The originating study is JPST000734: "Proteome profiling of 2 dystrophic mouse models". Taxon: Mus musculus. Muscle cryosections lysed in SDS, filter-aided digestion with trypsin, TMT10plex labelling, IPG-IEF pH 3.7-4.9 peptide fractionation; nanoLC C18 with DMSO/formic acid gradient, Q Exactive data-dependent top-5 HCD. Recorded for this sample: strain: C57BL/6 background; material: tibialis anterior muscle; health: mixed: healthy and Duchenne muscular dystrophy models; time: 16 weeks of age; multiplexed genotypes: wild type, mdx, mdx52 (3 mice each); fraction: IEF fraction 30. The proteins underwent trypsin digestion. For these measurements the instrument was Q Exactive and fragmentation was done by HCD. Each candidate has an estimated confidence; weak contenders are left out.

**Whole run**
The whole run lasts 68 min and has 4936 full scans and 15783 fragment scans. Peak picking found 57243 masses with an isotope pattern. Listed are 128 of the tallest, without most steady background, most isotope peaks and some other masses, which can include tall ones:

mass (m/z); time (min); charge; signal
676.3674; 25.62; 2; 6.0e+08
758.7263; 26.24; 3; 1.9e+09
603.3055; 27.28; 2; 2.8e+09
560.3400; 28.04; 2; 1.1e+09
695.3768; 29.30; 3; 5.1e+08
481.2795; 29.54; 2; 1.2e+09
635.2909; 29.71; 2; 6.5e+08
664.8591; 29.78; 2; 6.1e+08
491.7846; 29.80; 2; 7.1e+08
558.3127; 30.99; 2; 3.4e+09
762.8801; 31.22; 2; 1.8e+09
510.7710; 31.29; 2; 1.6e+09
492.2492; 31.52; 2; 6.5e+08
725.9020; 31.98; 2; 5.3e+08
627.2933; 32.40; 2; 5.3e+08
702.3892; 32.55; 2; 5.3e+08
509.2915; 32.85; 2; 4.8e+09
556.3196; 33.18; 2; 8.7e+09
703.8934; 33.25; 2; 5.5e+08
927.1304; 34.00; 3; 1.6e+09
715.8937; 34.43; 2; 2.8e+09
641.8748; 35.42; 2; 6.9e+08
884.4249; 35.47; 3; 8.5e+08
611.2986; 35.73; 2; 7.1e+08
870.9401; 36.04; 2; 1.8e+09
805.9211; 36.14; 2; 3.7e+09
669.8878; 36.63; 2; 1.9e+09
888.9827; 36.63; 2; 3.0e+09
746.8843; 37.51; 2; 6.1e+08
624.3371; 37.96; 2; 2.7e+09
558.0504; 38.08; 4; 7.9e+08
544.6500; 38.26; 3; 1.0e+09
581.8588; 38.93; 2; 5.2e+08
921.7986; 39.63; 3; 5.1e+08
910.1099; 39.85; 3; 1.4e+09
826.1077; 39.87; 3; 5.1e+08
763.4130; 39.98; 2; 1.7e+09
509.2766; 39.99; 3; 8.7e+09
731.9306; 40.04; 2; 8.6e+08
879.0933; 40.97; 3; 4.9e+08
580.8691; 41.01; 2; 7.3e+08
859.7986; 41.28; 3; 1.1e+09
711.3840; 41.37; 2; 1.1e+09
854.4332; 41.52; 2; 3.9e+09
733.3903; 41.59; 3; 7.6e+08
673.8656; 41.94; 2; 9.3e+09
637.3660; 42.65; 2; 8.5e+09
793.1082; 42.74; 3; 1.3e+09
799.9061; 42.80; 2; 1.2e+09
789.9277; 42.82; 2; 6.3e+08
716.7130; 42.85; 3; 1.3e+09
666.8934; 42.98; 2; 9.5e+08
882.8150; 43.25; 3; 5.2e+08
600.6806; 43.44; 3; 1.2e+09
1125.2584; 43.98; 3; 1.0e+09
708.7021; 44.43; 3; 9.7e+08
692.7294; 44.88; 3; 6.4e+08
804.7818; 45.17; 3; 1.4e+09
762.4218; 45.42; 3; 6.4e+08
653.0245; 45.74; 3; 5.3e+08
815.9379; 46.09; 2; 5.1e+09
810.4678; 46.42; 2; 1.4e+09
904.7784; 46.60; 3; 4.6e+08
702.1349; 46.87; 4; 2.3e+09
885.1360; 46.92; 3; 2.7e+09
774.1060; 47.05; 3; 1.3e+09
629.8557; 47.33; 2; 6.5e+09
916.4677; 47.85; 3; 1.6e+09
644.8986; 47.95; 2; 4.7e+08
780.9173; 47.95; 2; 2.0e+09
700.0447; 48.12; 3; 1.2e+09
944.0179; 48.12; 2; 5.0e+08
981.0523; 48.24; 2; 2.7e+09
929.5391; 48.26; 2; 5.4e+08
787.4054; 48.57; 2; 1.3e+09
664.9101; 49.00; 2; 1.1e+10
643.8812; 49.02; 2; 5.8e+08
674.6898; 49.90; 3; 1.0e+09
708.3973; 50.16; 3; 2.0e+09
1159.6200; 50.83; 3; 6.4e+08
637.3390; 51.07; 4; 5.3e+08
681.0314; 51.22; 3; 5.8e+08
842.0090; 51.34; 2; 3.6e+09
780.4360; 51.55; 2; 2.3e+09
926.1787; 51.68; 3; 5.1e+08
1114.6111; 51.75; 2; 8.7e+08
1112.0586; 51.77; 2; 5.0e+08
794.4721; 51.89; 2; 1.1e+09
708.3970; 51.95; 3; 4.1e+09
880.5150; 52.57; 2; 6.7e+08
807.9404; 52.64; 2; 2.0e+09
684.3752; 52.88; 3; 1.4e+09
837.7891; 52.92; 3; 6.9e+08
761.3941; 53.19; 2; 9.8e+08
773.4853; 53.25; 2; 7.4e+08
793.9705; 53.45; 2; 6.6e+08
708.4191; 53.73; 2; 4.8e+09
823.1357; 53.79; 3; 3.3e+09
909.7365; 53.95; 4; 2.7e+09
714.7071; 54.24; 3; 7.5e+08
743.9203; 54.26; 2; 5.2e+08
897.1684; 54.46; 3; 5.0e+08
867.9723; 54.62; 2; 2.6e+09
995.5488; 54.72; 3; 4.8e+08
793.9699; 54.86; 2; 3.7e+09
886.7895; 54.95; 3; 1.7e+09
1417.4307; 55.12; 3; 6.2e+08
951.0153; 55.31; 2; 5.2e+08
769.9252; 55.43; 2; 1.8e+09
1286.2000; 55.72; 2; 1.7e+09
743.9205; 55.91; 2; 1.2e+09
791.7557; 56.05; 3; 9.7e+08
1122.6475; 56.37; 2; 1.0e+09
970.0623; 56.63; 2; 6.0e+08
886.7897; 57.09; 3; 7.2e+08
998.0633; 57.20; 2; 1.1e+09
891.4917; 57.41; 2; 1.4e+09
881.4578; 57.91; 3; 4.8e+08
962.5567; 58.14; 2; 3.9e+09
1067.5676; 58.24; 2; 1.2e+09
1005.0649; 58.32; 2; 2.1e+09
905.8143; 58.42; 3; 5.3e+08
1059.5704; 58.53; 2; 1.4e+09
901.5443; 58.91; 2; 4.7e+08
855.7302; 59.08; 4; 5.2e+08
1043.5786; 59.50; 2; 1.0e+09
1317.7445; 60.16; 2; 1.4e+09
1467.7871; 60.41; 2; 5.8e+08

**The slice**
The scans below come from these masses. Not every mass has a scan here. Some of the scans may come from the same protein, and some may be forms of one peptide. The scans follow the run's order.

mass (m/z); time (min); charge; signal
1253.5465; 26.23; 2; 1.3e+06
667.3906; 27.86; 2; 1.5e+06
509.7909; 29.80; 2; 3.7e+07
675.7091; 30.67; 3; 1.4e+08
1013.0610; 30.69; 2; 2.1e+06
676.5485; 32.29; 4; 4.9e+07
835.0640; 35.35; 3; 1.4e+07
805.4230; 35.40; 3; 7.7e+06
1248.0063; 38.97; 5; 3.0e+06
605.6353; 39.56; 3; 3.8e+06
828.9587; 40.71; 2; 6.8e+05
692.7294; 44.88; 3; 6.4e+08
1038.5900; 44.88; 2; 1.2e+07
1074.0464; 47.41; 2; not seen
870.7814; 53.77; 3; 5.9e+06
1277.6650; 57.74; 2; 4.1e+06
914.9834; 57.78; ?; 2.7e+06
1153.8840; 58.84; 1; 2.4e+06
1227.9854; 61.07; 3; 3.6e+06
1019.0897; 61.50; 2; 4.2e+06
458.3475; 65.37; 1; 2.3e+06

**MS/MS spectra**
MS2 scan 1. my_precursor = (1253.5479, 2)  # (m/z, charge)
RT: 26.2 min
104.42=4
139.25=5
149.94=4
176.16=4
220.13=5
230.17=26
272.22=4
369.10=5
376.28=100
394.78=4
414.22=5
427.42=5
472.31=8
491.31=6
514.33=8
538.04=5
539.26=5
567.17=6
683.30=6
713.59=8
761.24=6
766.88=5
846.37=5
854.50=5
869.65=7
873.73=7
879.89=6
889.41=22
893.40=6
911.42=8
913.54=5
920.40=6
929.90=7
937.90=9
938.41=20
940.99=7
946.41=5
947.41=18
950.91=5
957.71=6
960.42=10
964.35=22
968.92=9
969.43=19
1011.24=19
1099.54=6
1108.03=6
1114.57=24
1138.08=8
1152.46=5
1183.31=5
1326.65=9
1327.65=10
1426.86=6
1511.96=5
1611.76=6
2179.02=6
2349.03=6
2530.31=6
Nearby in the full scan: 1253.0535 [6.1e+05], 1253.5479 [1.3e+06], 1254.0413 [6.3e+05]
Fragment annotation: no ion series assigned
Interpretation: not identified

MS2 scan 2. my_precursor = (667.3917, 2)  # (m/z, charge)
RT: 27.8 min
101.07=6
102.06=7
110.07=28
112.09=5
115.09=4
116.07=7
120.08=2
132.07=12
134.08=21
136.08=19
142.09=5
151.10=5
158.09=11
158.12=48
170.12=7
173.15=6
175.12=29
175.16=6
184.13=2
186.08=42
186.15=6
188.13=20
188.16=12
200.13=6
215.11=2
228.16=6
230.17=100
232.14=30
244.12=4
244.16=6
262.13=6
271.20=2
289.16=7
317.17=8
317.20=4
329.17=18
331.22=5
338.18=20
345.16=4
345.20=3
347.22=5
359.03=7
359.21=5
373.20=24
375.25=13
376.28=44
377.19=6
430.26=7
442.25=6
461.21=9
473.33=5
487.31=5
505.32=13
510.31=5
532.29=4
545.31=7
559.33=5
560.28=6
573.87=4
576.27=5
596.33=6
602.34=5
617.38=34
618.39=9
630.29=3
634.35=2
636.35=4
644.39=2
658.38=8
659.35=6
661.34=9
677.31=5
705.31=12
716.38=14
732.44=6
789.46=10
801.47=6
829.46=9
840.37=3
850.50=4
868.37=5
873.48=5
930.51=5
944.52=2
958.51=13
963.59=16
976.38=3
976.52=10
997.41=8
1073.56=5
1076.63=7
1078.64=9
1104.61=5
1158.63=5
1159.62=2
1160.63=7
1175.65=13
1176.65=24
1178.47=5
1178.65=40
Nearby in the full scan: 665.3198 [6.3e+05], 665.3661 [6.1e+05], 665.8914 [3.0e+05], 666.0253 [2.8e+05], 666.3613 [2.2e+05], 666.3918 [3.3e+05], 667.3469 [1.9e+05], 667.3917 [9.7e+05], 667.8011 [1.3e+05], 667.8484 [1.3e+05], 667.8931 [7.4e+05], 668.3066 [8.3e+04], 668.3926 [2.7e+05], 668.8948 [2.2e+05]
Fragment annotation:
  102.06 Imm-E
  230.17 whole tag
  317.20 b_1
  376.28 y_1
  487.31 y_2-H2O
  505.32 y_2
  545.31 b_2
  602.34 b_3
  658.38 precursor-H2O²⁺
  716.38 b_4
  732.44 y_4
  789.46 y_5
  801.47 a_5
  829.46 b_5
  930.51 a_6
  958.51 b_6
Interpretation: (+229.16)-SK(+100.02)GNLEK(+229.16) [low]
Protein: Myosin-1 (Myh1, Q5SX40), if the peptide is right

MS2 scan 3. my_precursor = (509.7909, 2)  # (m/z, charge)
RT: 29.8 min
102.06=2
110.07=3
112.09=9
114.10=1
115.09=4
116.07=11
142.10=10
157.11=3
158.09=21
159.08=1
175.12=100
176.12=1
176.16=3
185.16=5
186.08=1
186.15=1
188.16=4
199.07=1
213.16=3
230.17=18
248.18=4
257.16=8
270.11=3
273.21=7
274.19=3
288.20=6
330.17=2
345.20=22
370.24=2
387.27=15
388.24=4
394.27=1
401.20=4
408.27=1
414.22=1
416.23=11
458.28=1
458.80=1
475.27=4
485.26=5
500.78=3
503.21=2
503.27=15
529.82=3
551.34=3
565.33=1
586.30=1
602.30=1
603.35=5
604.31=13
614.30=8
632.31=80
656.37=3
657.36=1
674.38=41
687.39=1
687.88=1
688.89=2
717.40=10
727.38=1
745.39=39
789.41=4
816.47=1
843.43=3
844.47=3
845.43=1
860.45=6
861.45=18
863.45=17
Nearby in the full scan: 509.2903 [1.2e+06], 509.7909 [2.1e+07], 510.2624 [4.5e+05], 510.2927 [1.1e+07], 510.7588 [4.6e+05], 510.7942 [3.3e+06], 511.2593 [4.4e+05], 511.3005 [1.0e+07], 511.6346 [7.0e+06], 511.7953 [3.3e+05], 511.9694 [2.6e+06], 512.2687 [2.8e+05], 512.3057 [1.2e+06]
Fragment annotation:
  102.06 Imm-E
  112.09 Imm-R-NH3
  157.11 y_1-H2O
  158.09 y_1-NH3
  159.08 internal AS
  175.12 y_1
  185.16 internal LV-CO
  213.16 internal LV
  230.17 whole tag
  257.16 y_2-NH3
  274.19 y_2
  330.17 internal SEL
  345.20 b_1
  370.24 y_3-NH3
  387.27 y_3
  388.24 a_2
  401.20 internal ASEL
  416.23 b_2
  475.27 a_3
  485.26 b_3-H2O
  500.78 precursor-H2O²⁺
  503.27 b_3
  603.35 y_5
  604.31 a_4
  614.30 b_4-H2O
  632.31 b_4
  656.37 y_6-H2O
  657.36 y_6-NH3
  674.38 y_6
  717.40 a_5
  727.38 b_5-H2O
  745.39 b_5
  816.47 a_6
  844.47 b_6
Interpretation: (+229.16)-DASELVR [high]
Protein: NAD(P)H oxidoreductase RTN4IP1, mitochondrial (Rtn4ip1, Q924D0)

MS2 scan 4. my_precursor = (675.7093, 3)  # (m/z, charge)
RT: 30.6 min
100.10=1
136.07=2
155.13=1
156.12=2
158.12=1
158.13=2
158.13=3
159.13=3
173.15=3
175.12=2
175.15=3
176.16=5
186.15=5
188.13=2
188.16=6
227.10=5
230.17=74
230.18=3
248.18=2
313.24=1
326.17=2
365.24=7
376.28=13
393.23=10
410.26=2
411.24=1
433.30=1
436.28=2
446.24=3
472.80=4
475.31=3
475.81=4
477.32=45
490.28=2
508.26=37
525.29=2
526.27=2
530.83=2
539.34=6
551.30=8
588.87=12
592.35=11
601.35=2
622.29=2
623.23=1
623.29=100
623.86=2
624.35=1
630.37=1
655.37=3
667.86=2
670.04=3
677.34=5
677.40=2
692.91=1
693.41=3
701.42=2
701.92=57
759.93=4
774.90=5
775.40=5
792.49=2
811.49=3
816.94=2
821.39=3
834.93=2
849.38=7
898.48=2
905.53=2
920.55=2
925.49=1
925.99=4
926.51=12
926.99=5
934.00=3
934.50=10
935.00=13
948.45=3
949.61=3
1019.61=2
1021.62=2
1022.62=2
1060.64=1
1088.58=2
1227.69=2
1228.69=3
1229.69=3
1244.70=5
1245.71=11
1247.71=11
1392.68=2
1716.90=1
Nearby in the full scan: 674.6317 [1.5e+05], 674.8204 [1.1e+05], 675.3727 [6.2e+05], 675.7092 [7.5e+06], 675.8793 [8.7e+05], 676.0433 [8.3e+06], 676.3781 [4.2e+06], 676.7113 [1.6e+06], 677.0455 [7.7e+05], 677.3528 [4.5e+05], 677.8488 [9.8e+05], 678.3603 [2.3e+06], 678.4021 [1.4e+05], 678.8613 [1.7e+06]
Fragment annotation:
  136.07 Imm-Y
  227.10 internal PE
  230.17 whole tag
  326.17 internal PEV
  365.24 a_1
  376.28 y_1
  393.23 b_1
  475.31 y_4²⁺
  477.32 y_2
  508.26 b_2
  530.83 y_5-NH3²⁺
  539.34 y_5²⁺
  588.87 y_6²⁺
  592.35 y_3
  601.35 internal QK(+229.16)D
  623.29 b_3
  670.04 precursor-NH3³⁺
  692.91 y_8-H2O²⁺
  701.92 y_8²⁺
  774.90 b_9²⁺
  775.40 b_9²⁺+i
  811.49 internal PEVQK(+229.16)
  816.94 y_10²⁺
  821.39 a_5
  849.38 b_5
  926.51 internal PEVQK(+229.16)D
  948.45 b_6
  949.61 y_4
  1060.64 y_5-NH3
Interpretation: (+229.16)-YDDPEVQK(+229.16)DTK(+229.16) [high]
Protein: Stress-70 protein, mitochondrial (Hspa9, P38647)

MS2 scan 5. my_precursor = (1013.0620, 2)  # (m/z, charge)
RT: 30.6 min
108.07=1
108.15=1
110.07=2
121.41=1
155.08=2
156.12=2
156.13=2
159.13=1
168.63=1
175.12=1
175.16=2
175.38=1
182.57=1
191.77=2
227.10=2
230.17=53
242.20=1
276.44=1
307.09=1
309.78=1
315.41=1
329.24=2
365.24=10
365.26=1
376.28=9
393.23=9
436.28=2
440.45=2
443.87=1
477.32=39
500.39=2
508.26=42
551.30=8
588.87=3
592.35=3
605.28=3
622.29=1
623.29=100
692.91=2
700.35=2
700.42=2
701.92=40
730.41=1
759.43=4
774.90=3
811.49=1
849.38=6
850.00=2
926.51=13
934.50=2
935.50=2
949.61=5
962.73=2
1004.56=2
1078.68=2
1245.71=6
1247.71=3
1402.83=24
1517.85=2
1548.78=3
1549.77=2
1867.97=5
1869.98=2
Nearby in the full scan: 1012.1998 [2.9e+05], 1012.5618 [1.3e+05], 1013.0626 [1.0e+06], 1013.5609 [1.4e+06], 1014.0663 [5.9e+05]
The same neutral mass as scan 4, in a different charge state and at about the same time. The peaks in common include scan 4's b_5, b_9²⁺, y_1, y_2, y_3, y_4, y_6²⁺ and y_8²⁺.
Fragment annotation:
  227.10 internal PE
  230.17 whole tag
  365.24 a_1
  376.28 y_1
  393.23 b_1
  477.32 y_2
  508.26 b_2
  588.87 y_6²⁺
  592.35 y_3
  605.28 b_3-H2O
  623.29 b_3
  692.91 y_8-H2O²⁺
  700.42 internal VQK(+229.16)D
  701.92 y_8²⁺
  759.43 y_9²⁺
  774.90 b_9²⁺
  811.49 internal PEVQK(+229.16)
  849.38 b_5
  926.51 internal PEVQK(+229.16)D
  949.61 y_4
  1004.56 precursor-NH3²⁺
  1402.83 y_8
  1517.85 y_9
  1548.78 b_9
Interpretation: (+229.16)-YDDPEVQK(+229.16)DTK(+229.16) [high]
Protein: Stress-70 protein, mitochondrial (Hspa9, P38647)

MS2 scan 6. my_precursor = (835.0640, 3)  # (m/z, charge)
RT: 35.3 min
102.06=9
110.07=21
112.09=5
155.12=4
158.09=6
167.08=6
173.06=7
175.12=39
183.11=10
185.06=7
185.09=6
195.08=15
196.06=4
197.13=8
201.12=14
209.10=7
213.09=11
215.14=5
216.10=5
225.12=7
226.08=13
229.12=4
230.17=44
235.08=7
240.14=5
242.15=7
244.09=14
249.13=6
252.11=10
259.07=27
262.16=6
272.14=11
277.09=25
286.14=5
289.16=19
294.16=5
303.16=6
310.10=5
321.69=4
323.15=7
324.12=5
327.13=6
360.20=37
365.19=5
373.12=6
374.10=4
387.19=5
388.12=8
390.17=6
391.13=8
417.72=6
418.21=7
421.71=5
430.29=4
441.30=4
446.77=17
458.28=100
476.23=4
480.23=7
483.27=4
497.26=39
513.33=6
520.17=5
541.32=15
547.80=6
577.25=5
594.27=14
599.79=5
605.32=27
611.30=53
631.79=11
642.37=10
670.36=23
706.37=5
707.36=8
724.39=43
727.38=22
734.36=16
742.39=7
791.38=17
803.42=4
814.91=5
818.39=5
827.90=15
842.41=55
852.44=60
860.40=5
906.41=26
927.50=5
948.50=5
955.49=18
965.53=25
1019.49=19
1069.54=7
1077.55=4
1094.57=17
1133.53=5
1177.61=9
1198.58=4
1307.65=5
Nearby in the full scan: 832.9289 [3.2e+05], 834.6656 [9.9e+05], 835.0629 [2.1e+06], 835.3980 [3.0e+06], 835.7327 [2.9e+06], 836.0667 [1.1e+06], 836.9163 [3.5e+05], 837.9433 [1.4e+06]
Fragment annotation:
  102.06 Imm-E
  110.07 Imm-H
  112.09 Imm-R-NH3
  158.09 y_1-NH3
  175.12 y_1
  230.17 whole tag
  272.14 y_2-NH3
  286.14 internal GDL
  289.16 y_2
  294.16 b_2-H2O²⁺
  303.16 b_2²⁺
  365.19 internal LNH
  387.19 b_4-H2O²⁺
  430.29 a_1
  458.28 b_1
  541.32 b_2-CH4SO
  605.32 b_2
  631.79 b_8²⁺
  670.36 b_3-CH4SO
  706.37 a_3
  727.38 b_4-CH4SO
  734.36 b_3
  791.38 b_4
  842.41 b_5-CH4SO
  906.41 b_5
  955.49 b_6-CH4SO
  1019.49 b_6
  1069.54 b_7-CH4SO
  1133.53 b_7
  1198.58 b_8-CH4SO
Interpretation: (+229.16)-K(+100.02)M(+15.99)EGDLNEMEIQLNHSNR [fairly high]
Protein: Myosin-1 (Myh1, Q5SX40) (or a close relative)

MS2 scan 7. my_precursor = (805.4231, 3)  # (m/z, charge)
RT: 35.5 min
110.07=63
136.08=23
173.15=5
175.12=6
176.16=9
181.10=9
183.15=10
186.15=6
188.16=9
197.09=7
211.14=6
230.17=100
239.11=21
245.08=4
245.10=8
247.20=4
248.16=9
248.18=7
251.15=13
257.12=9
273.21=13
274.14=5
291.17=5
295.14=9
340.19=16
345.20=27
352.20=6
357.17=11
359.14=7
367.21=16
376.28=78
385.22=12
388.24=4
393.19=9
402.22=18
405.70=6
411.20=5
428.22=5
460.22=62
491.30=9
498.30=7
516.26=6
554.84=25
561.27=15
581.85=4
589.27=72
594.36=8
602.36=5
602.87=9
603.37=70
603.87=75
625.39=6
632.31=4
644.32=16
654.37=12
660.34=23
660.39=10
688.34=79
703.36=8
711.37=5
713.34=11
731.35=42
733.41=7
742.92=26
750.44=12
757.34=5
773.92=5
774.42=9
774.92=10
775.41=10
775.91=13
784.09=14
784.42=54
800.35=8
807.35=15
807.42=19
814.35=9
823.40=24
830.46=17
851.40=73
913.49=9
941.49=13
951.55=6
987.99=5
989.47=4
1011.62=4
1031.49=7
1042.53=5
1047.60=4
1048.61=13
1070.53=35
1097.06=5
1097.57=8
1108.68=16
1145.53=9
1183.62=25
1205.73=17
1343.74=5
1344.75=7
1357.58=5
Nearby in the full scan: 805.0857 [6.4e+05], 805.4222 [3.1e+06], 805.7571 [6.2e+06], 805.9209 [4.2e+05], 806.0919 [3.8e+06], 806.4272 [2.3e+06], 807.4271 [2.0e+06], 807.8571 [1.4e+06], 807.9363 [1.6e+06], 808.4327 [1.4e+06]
Fragment annotation:
  136.08 Imm-Y
  230.17 whole tag
  345.20 b_1
  359.14 internal PM(+15.99)N
  376.28 y_1
  460.22 b_2
  491.30 y_2
  554.84 y_5²⁺
  561.27 a_3
  589.27 b_3
  594.36 y_6-H2O²⁺
  603.37 y_6²⁺
  603.87 y_6²⁺+i
  654.37 y_3
  660.34 a_4
  660.39 y_7²⁺
  688.34 b_4
  733.41 internal PK(+229.16)YD
  773.92 y_9-NH3²⁺
  774.42 y_9-NH3²⁺+i
  774.92 y_9-NH3²⁺+2i
  784.09 precursor-CH4SO³⁺
  823.40 a_5
  830.46 internal PPK(+229.16)YD
  851.40 b_5
  913.49 y_11²⁺
  1011.62 y_4
  1031.49 b_7-CH4SO
  1108.68 y_5
  1145.53 b_8-CH4SO
  1205.73 y_6
Interpretation: (+229.16)-DDQ(+0.98)VYPM(+15.99)NPPK(+229.16)YDK(+229.16) [fairly high] / (+229.16)-DDQ(+0.98)VYP(+15.99)MNPPK(+229.16)YDK(+229.16) [very low]
The doubt is over which residue is modified.
Protein: Myosin-1 (Myh1, Q5SX40)

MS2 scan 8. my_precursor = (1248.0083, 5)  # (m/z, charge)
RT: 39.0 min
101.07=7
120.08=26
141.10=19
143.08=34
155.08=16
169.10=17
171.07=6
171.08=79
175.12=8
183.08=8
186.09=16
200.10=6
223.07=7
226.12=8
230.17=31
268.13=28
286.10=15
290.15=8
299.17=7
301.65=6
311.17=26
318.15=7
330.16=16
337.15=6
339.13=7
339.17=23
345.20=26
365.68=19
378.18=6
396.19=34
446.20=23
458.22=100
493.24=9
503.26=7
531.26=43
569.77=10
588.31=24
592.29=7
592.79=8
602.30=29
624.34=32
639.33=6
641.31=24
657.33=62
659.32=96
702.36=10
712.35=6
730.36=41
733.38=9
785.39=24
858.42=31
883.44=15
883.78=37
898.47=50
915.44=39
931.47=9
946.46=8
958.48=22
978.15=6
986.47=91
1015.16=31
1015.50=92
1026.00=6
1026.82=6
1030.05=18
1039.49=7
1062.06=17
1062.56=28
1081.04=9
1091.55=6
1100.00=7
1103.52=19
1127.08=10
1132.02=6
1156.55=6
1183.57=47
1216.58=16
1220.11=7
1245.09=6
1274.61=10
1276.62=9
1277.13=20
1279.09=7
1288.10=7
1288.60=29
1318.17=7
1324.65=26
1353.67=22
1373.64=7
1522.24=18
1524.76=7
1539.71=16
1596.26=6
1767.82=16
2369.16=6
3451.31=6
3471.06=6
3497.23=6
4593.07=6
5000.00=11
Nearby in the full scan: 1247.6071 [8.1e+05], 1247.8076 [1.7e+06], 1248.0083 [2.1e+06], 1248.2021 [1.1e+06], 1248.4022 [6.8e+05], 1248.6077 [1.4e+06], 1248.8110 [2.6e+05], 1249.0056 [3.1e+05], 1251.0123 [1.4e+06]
Fragment annotation: no ion series assigned
Interpretation: unknown

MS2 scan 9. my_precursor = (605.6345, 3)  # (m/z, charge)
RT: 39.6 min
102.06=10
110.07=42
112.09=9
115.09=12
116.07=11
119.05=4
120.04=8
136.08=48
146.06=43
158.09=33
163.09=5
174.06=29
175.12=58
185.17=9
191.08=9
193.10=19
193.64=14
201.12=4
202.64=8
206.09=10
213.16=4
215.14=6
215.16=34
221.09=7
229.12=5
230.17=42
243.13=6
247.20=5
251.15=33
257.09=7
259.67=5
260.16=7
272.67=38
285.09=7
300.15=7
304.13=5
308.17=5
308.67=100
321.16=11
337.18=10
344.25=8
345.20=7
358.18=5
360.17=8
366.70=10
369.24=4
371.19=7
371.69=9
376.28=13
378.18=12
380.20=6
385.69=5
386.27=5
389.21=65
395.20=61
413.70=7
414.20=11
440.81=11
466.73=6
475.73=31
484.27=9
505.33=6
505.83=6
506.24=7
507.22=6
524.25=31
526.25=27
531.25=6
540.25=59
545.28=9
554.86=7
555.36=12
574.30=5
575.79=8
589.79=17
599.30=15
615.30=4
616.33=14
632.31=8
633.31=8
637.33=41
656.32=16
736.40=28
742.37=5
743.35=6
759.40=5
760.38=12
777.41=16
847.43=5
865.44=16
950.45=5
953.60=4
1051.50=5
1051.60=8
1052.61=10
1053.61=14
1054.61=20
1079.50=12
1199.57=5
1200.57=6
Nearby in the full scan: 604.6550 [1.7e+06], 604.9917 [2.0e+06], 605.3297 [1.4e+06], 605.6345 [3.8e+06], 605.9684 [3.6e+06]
Fragment annotation:
  102.06 Imm-E
  112.09 Imm-R-NH3
  136.08 Imm-Y
  158.09 y_1-NH3
  175.12 y_1
  185.17 internal VI-CO
  193.10 internal GY-CO
  193.64 b_1²⁺
  201.12 internal EV-CO
  213.16 internal VI
  215.14 internal IE-CO
  221.09 internal GY
  229.12 internal EV
  230.17 whole tag
  243.13 internal IE
  251.15 b_2²⁺
  300.15 b_3-NH3²⁺
  308.67 b_3²⁺
  321.16 y_2-NH3
  337.18 b_4²⁺
  371.69 b_5-H2O²⁺
  378.18 y_3-NH3
  386.27 b_1
  395.20 y_3
  466.73 b_6-H2O²⁺
  475.73 b_6²⁺
  484.27 b_2-NH3
  506.24 y_4-H2O
  507.22 y_4-NH3
  524.25 y_4
  531.25 b_7-H2O²⁺
  540.25 b_7²⁺
  589.79 b_8²⁺
  599.30 b_3-NH3
  616.33 b_3
  637.33 y_5
  656.32 b_4-NH3
  736.40 y_6
  742.37 b_5-H2O
  743.35 b_5-NH3
  760.38 b_5
  847.43 y_7-H2O
  865.44 y_7
  950.45 b_6
  1051.50 a_7
  1079.50 b_7
  1199.57 y_10
  1200.57 y_10+i
Interpretation: (+229.16)-RDDGSW(+3.99)EVIEGYR [fairly high]
Protein: Glutamate dehydrogenase 1, mitochondrial (Glud1, P26443)

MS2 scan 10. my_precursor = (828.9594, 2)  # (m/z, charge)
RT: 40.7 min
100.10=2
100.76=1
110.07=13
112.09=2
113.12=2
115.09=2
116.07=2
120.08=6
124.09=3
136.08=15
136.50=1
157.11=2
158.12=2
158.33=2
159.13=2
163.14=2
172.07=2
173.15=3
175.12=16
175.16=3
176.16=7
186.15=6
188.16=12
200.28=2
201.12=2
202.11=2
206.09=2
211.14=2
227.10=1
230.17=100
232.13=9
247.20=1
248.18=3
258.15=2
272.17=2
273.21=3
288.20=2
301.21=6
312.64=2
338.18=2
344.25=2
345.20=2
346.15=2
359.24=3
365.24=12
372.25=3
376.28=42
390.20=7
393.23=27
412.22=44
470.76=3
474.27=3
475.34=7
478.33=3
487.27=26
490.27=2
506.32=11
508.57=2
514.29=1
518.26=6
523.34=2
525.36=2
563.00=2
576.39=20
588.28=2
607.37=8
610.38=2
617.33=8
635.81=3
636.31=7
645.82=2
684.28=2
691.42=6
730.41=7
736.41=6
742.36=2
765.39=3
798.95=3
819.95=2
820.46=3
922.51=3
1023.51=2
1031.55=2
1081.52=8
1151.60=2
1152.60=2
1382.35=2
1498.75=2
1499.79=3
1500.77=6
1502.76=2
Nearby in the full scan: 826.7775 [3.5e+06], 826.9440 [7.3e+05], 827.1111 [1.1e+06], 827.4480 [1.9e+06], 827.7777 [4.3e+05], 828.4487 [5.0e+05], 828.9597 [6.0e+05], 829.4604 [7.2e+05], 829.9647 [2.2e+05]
Fragment annotation:
  136.08 Imm-Y
  230.17 whole tag
  365.24 a_1
  376.28 y_1
  393.23 b_1
  475.34 y_2
  478.33 a_2
  506.32 b_2
  576.39 y_3
  607.37 b_3
  691.42 y_4
  736.41 b_4
  819.95 precursor-H2O²⁺
  820.46 y_5
  1081.52 b_7
  1151.60 y_8
  1152.60 y_8+i
Interpretation: (+229.16)-YLTETEDTVK(+229.16) [high]
Protein: Dedicator of cytokinesis protein 10 (Dock10, Q8BZN6)

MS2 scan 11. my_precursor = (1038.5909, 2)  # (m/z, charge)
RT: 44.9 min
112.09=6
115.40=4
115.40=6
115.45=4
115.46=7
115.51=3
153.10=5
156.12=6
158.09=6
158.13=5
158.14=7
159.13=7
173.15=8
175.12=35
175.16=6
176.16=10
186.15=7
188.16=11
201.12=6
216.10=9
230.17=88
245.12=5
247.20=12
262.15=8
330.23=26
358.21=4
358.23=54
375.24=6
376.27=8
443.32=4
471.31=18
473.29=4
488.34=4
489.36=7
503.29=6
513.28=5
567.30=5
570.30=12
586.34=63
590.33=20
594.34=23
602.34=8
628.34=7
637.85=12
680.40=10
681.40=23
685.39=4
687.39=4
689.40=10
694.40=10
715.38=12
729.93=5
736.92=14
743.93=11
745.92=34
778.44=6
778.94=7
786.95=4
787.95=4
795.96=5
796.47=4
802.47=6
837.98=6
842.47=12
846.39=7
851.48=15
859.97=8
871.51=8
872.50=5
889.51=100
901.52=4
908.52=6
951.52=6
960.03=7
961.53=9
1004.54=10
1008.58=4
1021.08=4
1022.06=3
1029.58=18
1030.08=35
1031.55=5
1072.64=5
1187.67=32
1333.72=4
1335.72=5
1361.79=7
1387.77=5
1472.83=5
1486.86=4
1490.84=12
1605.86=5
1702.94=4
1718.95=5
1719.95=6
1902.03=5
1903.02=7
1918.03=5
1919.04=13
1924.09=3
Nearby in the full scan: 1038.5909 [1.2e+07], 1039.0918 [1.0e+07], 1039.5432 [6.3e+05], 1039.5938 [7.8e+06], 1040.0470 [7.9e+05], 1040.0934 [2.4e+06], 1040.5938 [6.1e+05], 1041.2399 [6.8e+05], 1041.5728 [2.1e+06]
Fragment annotation:
  112.09 Imm-R-NH3
  158.09 y_1-NH3
  175.12 y_1
  201.12 internal SL
  216.10 internal SQ
  230.17 whole tag
  245.12 y_2-NH3
  262.15 y_2
  330.23 a_1
  358.21 y_3-NH3
  358.23 b_1
  375.24 y_3
  443.32 a_2
  471.31 b_2
  473.29 internal K(+229.16)D
  503.29 y_4
  586.34 b_3
  590.33 y_5
  602.34 internal DEK(+229.16)
  637.85 b_7²⁺
  681.40 y_10²⁺
  685.39 b_8-H2O²⁺
  687.39 a_4
  689.40 y_6
  694.40 b_8²⁺
  715.38 b_4
  736.92 y_11-H2O²⁺
  743.93 b_9²⁺
  745.92 y_11²⁺
  778.44 b_10-H2O²⁺
  778.94 b_10-H2O²⁺+i
  802.47 y_7
  842.47 b_11-H2O²⁺
  851.48 b_11²⁺
  859.97 y_13²⁺
  871.51 y_8-H2O
  889.51 y_8
  1004.54 y_9
  1029.58 precursor-H2O²⁺
  1030.08 precursor-NH3²⁺
  1072.64 b_5
  1187.67 b_6
  1361.79 y_10
  1387.77 b_8
  1472.83 y_11-H2O
  1486.86 b_9
  1490.84 y_11
  1605.86 y_12
  1718.95 y_13
  1719.95 y_13+i
Interpretation: (+229.16)-QLDEK(+229.16)DSLVSQLSR [high]
Protein: Myosin-1 (Myh1, Q5SX40)

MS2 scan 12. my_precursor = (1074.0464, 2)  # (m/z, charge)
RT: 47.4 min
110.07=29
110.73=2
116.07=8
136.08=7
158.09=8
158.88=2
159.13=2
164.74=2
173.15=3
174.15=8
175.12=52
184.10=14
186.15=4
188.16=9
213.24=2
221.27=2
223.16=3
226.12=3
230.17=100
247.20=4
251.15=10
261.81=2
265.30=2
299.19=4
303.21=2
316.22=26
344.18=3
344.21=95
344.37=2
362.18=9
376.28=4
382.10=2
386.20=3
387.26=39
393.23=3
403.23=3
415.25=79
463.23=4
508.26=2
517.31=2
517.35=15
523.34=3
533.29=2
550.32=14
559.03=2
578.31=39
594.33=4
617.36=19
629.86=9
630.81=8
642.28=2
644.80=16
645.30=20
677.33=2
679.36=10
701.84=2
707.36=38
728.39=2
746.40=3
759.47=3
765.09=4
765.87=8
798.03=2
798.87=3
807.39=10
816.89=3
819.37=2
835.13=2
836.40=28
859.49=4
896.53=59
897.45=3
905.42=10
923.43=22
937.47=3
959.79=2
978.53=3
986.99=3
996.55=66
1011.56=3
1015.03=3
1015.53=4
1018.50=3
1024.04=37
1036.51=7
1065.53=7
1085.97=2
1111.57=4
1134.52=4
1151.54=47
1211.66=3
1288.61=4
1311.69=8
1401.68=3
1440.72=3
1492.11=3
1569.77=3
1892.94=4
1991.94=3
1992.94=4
Fragment annotation:
  110.07 Imm-H
  136.08 Imm-Y
  158.09 y_1-NH3
  175.12 y_1
  223.16 internal HL-CO
  230.17 whole tag
  251.15 internal HL
  316.22 a_1
  344.18 internal LET
  344.21 b_1
  386.20 y_2-NH3
  387.26 a_2
  403.23 y_2
  415.25 b_2
  550.32 a_3
  578.31 b_3
  617.36 y_4
  644.80 b_9²⁺
  645.30 b_9²⁺+i
  679.36 a_4
  707.36 b_4
  728.39 y_5-H2O
  746.40 y_5
  765.87 b_11²⁺
  807.39 b_12-H2O²⁺
  819.37 b_5-NH3
  836.40 b_5
  859.49 y_6
  905.42 b_6-H2O
  923.43 b_6
  978.53 y_7-H2O
  986.99 b_14²⁺
  996.55 y_7
  1018.50 b_7-H2O
  1036.51 b_7
  1065.53 precursor-NH3²⁺
  1111.57 y_8
  1134.52 b_8-NH3
  1151.54 b_8
  1288.61 b_9
  1311.69 y_10
  1401.68 b_10
  1440.72 y_11
  1569.77 y_12
Interpretation: (+229.16)-NAYEESLDHLETLK(+100.02)R [fairly high]
Protein: Myosin-1 (Myh1, Q5SX40)

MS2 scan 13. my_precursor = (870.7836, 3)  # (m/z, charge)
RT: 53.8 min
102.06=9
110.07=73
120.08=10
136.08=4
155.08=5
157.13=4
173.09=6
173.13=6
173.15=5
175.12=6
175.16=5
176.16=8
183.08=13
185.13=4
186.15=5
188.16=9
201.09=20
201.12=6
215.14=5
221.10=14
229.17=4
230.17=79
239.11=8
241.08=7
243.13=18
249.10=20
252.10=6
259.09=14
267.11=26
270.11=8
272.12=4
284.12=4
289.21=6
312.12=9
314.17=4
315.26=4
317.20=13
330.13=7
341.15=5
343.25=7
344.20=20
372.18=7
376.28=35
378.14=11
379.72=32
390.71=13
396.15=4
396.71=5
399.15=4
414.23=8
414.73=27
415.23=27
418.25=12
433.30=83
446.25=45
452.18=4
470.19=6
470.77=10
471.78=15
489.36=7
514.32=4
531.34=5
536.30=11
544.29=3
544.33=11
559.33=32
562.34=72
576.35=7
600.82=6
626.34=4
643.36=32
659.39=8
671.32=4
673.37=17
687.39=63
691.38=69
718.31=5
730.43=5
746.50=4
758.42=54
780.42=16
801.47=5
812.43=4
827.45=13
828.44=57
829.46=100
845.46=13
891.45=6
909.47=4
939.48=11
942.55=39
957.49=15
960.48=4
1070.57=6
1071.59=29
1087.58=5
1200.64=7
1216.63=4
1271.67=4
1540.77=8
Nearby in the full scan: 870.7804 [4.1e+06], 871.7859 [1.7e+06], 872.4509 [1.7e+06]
Fragment annotation:
  102.06 Imm-E
  110.07 Imm-H
  157.13 internal AL-CO
  173.09 internal EA-CO
  183.08 internal EA-H2O
  185.13 internal AL
  201.09 internal EA
  215.14 internal EL-CO
  230.17 whole tag
  239.11 internal EH-CO
  241.08 internal EE-H2O
  243.13 internal EL
  249.10 internal EH-H2O
  252.10 internal EAS(-18.01)-H2O
  259.09 internal EE
  267.11 internal EH
  270.11 internal EAS(-18.01)
  272.12 internal AEA
  289.21 a_1
  312.12 internal EEA-H2O
  314.17 internal ALE
  317.20 b_1
  330.13 internal EEA
  341.15 internal AEAS(-18.01)
  372.18 internal LEE
  376.28 y_1
  378.14 internal EHE-H2O
  396.15 internal EHE
  414.73 y_5²⁺
  418.25 a_2
  433.30 y_2
  446.25 b_2
  531.34 a_3
  544.33 y_3-H2O
  559.33 b_3
  562.34 y_3
  659.39 a_4
  673.37 y_4-H2O
  687.39 b_4
  691.38 y_4
  730.43 a_5
  758.42 b_5
  801.47 a_6
  812.43 b_6-NH3
  828.44 y_5
  829.46 b_6
  939.48 y_6-H2O
  942.55 b_7
  957.49 y_6
  960.48 b_16²⁺
  1070.57 y_7
  1071.59 b_8
  1200.64 b_9
  1271.67 b_10
  1540.77 b_13
Interpretation: (+229.16)-SELQAALEEAEAS(-18.01)LEHEEGK(+229.16) [low] / (+229.16)-SELQAALEEAE(-18.01)ASLEHEEGK(+229.16) [low]
The doubt is over which residue is modified.
Protein: Myosin-1 (Myh1, Q5SX40)

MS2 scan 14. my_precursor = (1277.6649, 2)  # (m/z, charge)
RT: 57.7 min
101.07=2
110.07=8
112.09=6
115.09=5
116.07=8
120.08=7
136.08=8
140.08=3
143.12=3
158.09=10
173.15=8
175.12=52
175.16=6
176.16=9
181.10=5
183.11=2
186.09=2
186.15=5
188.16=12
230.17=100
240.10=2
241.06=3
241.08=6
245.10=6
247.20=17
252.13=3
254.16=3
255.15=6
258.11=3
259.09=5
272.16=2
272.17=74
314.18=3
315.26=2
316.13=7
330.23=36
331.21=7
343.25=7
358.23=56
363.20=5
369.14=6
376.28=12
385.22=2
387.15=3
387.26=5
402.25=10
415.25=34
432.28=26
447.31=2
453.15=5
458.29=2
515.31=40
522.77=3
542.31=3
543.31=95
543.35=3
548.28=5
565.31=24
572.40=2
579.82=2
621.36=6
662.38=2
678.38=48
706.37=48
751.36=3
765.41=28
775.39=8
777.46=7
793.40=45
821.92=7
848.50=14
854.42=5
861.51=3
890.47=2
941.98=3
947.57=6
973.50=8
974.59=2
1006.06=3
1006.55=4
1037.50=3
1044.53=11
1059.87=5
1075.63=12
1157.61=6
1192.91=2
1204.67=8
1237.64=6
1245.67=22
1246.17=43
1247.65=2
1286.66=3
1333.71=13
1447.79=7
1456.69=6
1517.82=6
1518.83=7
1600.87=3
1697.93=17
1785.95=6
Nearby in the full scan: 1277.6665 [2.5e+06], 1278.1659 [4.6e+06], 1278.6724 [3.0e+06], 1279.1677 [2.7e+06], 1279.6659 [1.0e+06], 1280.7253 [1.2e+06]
Fragment annotation:
  101.07 Imm-Q
  112.09 Imm-R-NH3
  136.08 Imm-Y
  158.09 y_1-NH3
  175.12 y_1
  186.09 internal GQ
  230.17 whole tag
  240.10 internal EQ-H2O
  241.08 internal EE-H2O
  245.10 internal PM(+15.99)
  258.11 internal EQ
  259.09 internal EE
  314.18 y_3-NH3
  316.13 internal PM(+15.99)A
  330.23 a_1
  331.21 y_3
  358.23 b_1
  369.14 internal EEQ-H2O
  385.22 y_4-NH3
  387.15 internal EEQ
  387.26 a_2
  402.25 y_4
  415.25 b_2
  515.31 a_3
  543.31 b_3
  548.28 y_5-NH3
  565.31 y_5
  678.38 a_4
  706.37 b_4
  765.41 a_5
  775.39 b_5-H2O
  777.46 y_7
  793.40 b_5
  848.50 y_8
  947.57 y_9
  973.50 b_7-CH4SO
  1037.50 b_7
  1044.53 b_8-CH4SO
  1075.63 y_10
  1157.61 b_9-CH4SO
  1204.67 y_11
  1245.67 precursor-CH4SO²⁺
  1246.17 precursor-CH4SO²⁺+i
  1286.66 b_10-CH4SO
  1333.71 y_12
  1517.82 y_14
  1518.83 y_14+i
  1600.87 y_15-CH4SO
  1697.93 y_16-CH4SO
Interpretation: (+229.16)-QGQYSPM(+15.99)AIEEQVAVIYAGVR [high]
Protein: ATP synthase F(1) complex subunit alpha, mitochondrial (Atp5f1a, Q03265)

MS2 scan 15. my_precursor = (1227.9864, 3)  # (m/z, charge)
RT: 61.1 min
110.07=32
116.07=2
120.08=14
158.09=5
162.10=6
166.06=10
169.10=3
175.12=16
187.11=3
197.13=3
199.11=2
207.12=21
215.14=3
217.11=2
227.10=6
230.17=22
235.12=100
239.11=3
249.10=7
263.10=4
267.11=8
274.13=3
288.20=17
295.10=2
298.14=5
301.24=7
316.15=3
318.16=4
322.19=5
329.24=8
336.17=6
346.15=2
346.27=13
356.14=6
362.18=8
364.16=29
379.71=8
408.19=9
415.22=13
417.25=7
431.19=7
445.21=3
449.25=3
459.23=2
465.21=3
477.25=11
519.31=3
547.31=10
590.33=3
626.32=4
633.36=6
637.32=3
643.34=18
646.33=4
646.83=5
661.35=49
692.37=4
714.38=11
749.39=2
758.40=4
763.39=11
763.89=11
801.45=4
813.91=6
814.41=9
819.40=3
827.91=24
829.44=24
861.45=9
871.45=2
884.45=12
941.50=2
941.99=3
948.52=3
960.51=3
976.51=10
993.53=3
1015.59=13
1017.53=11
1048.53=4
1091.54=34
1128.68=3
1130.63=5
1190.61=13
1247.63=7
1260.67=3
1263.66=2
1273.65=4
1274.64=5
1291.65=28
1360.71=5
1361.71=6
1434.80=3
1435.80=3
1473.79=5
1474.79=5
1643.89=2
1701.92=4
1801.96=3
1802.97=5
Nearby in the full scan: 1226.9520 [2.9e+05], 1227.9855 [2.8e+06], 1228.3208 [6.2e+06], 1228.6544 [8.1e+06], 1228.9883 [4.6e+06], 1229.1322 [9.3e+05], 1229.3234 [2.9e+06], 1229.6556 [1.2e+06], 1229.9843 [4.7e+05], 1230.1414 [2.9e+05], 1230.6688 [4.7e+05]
Fragment annotation:
  110.07 Imm-H
  120.08 Imm-F
  158.09 y_1-NH3
  169.10 internal PA
  175.12 y_1
  197.13 internal IT-H2O
  199.11 internal TP
  207.12 internal PH-CO
  215.14 internal IT
  227.10 internal PE
  230.17 whole tag
  235.12 internal PH
  239.11 internal HE-CO
  249.10 internal HE-H2O
  263.10 internal FD
  267.11 internal HE
  288.20 y_2
  298.14 internal APE
  301.24 a_1
  316.15 internal DVT
  318.16 internal TPH-H2O
  329.24 b_1
  336.17 internal TPH
  346.15 internal PHE-H2O
  356.14 internal PEE
  364.16 internal PHE
  417.25 y_3
  431.19 internal PAFD
  445.21 internal FAPE
  465.21 internal TPHE
  477.25 internal PHEL
  519.31 a_2
  547.31 b_2
  590.33 internal PHELI
  626.32 y_5-NH3
  633.36 a_3
  643.34 y_5
  661.35 b_3
  714.38 y_6
  758.40 b_4
  763.39 b_11²⁺
  763.89 b_11²⁺+i
  801.45 a_5
  827.91 b_12²⁺
  829.44 b_5
  861.45 y_7
  884.45 b_13²⁺
  948.52 a_6
  960.51 y_8
  976.51 b_6
  1017.53 y_9
  1048.53 b_17²⁺
  1091.54 b_7
  1130.63 y_10
  1190.61 b_8
  1263.66 a_9
  1273.65 b_9-H2O
  1274.64 b_9-H2O+i
  1291.65 b_9
  1360.71 y_12
  1361.71 b_23²⁺
  1473.79 y_13
  1474.79 y_13+i
  1643.89 y_15
  1801.96 y_17
  1802.97 y_17+i
Interpretation: (+229.16)-VW(+31.99)NPAFDVTPHELITGGIITELGVFAPEELR [fairly high]
Protein: Methylthioribose-1-phosphate isomerase (Mri1, Q9CQT1)

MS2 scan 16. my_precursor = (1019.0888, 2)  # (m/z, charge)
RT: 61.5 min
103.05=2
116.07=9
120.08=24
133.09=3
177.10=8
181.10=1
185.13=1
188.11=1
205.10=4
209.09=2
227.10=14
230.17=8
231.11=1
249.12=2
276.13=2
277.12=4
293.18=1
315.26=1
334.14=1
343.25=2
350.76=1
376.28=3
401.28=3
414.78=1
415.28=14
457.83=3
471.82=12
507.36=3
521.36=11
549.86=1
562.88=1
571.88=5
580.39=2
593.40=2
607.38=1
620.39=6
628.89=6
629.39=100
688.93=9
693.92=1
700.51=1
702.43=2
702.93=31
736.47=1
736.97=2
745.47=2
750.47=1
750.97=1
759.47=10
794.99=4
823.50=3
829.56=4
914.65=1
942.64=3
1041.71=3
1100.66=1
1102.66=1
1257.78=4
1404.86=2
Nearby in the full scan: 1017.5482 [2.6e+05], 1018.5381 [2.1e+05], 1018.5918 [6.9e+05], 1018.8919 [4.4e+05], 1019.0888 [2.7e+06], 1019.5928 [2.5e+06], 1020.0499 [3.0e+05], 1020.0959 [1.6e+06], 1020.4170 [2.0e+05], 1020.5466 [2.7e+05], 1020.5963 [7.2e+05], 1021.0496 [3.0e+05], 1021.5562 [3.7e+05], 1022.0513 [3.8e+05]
Fragment annotation:
  116.07 y_1
  120.08 Imm-F
  177.10 internal GF-CO
  185.13 internal LA
  205.10 internal GF
  227.10 y_2-H2O
  230.17 whole tag
  249.12 internal FE-CO
  276.13 internal AGF
  277.12 internal FE
  315.26 a_1
  334.14 internal GFE
  343.25 b_1
  620.39 b_7-H2O²⁺
  629.39 b_7²⁺
  693.92 b_8-H2O²⁺
  700.51 b_2
  702.93 b_8²⁺
  750.47 b_9-H2O²⁺
  750.97 b_9-H2O²⁺+i
  759.47 b_9²⁺
  794.99 b_10²⁺
  823.50 b_11²⁺
  829.56 b_3
  914.65 a_4
  942.64 b_4
  1041.71 b_5
  1257.78 b_7
  1404.86 b_8
Interpretation: (+229.16)-LK(+229.16)EIVTN(+0.98)FLAGFEP [high]
Protein: ATP synthase F(1) complex subunit alpha, mitochondrial (Atp5f1a, Q03265)

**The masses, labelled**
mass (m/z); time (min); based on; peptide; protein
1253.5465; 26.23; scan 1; unassigned; -
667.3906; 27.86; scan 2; (+229.16)-SK(+100.02)GNLEK(+229.16) (only a guess); Myh1, if the peptide is right
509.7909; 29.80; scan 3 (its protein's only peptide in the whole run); (+229.16)-DASELVR; Rtn4ip1 (rests on one peptide)
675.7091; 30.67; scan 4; (+229.16)-YDDPEVQK(+229.16)DTK(+229.16); Hspa9
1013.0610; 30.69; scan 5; (+229.16)-YDDPEVQK(+229.16)DTK(+229.16); Hspa9
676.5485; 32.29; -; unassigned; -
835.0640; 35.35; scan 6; (+229.16)-K(+100.02)M(+15.99)EGDLNEMEIQLNHSNR; Myh1 (or a close relative)
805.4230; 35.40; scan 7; (+229.16)-DDQ(+0.98)VYPM(+15.99)NPPK(+229.16)YDK(+229.16) (site uncertain); Myh1
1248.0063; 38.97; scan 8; unassigned; -
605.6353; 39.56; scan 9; (+229.16)-RDDGSW(+3.99)EVIEGYR; Glud1
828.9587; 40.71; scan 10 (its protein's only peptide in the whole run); (+229.16)-YLTETEDTVK(+229.16); Dock10 (rests on one peptide)
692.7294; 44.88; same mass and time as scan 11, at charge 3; (+229.16)-QLDEK(+229.16)DSLVSQLSR; Myh1
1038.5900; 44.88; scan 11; (+229.16)-QLDEK(+229.16)DSLVSQLSR; Myh1
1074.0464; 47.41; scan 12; (+229.16)-NAYEESLDHLETLK(+100.02)R; Myh1
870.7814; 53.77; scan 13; (+229.16)-SELQAALEEAEAS(-18.01)LEHEEGK(+229.16) (site uncertain); Myh1
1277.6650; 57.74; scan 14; (+229.16)-QGQYSPM(+15.99)AIEEQVAVIYAGVR; Atp5f1a
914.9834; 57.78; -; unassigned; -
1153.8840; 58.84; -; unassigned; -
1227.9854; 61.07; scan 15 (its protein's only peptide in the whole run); (+229.16)-VW(+31.99)NPAFDVTPHELITGGIITELGVFAPEELR; Mri1 (rests on one peptide)
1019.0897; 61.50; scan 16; (+229.16)-LK(+229.16)EIVTN(+0.98)FLAGFEP; Atp5f1a
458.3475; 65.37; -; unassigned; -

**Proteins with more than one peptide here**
- Scans 6, 7, 11, 12 and 13: 5 peptides of Myosin-1 (Myh1, Q5SX40). These scans cover residues 74-87, 1297-1310, 1493-1507, 1545-1564 and 1624-1641 of its 1942 residues. 1 of the peptides could also come from a close relative. Scan 2 may belong here too.
- Scans 14 and 16: 2 peptides of ATP synthase F(1) complex subunit alpha, mitochondrial (Atp5f1a, Q03265). These scans cover residues 473-493 and 540-553 of its 553 residues.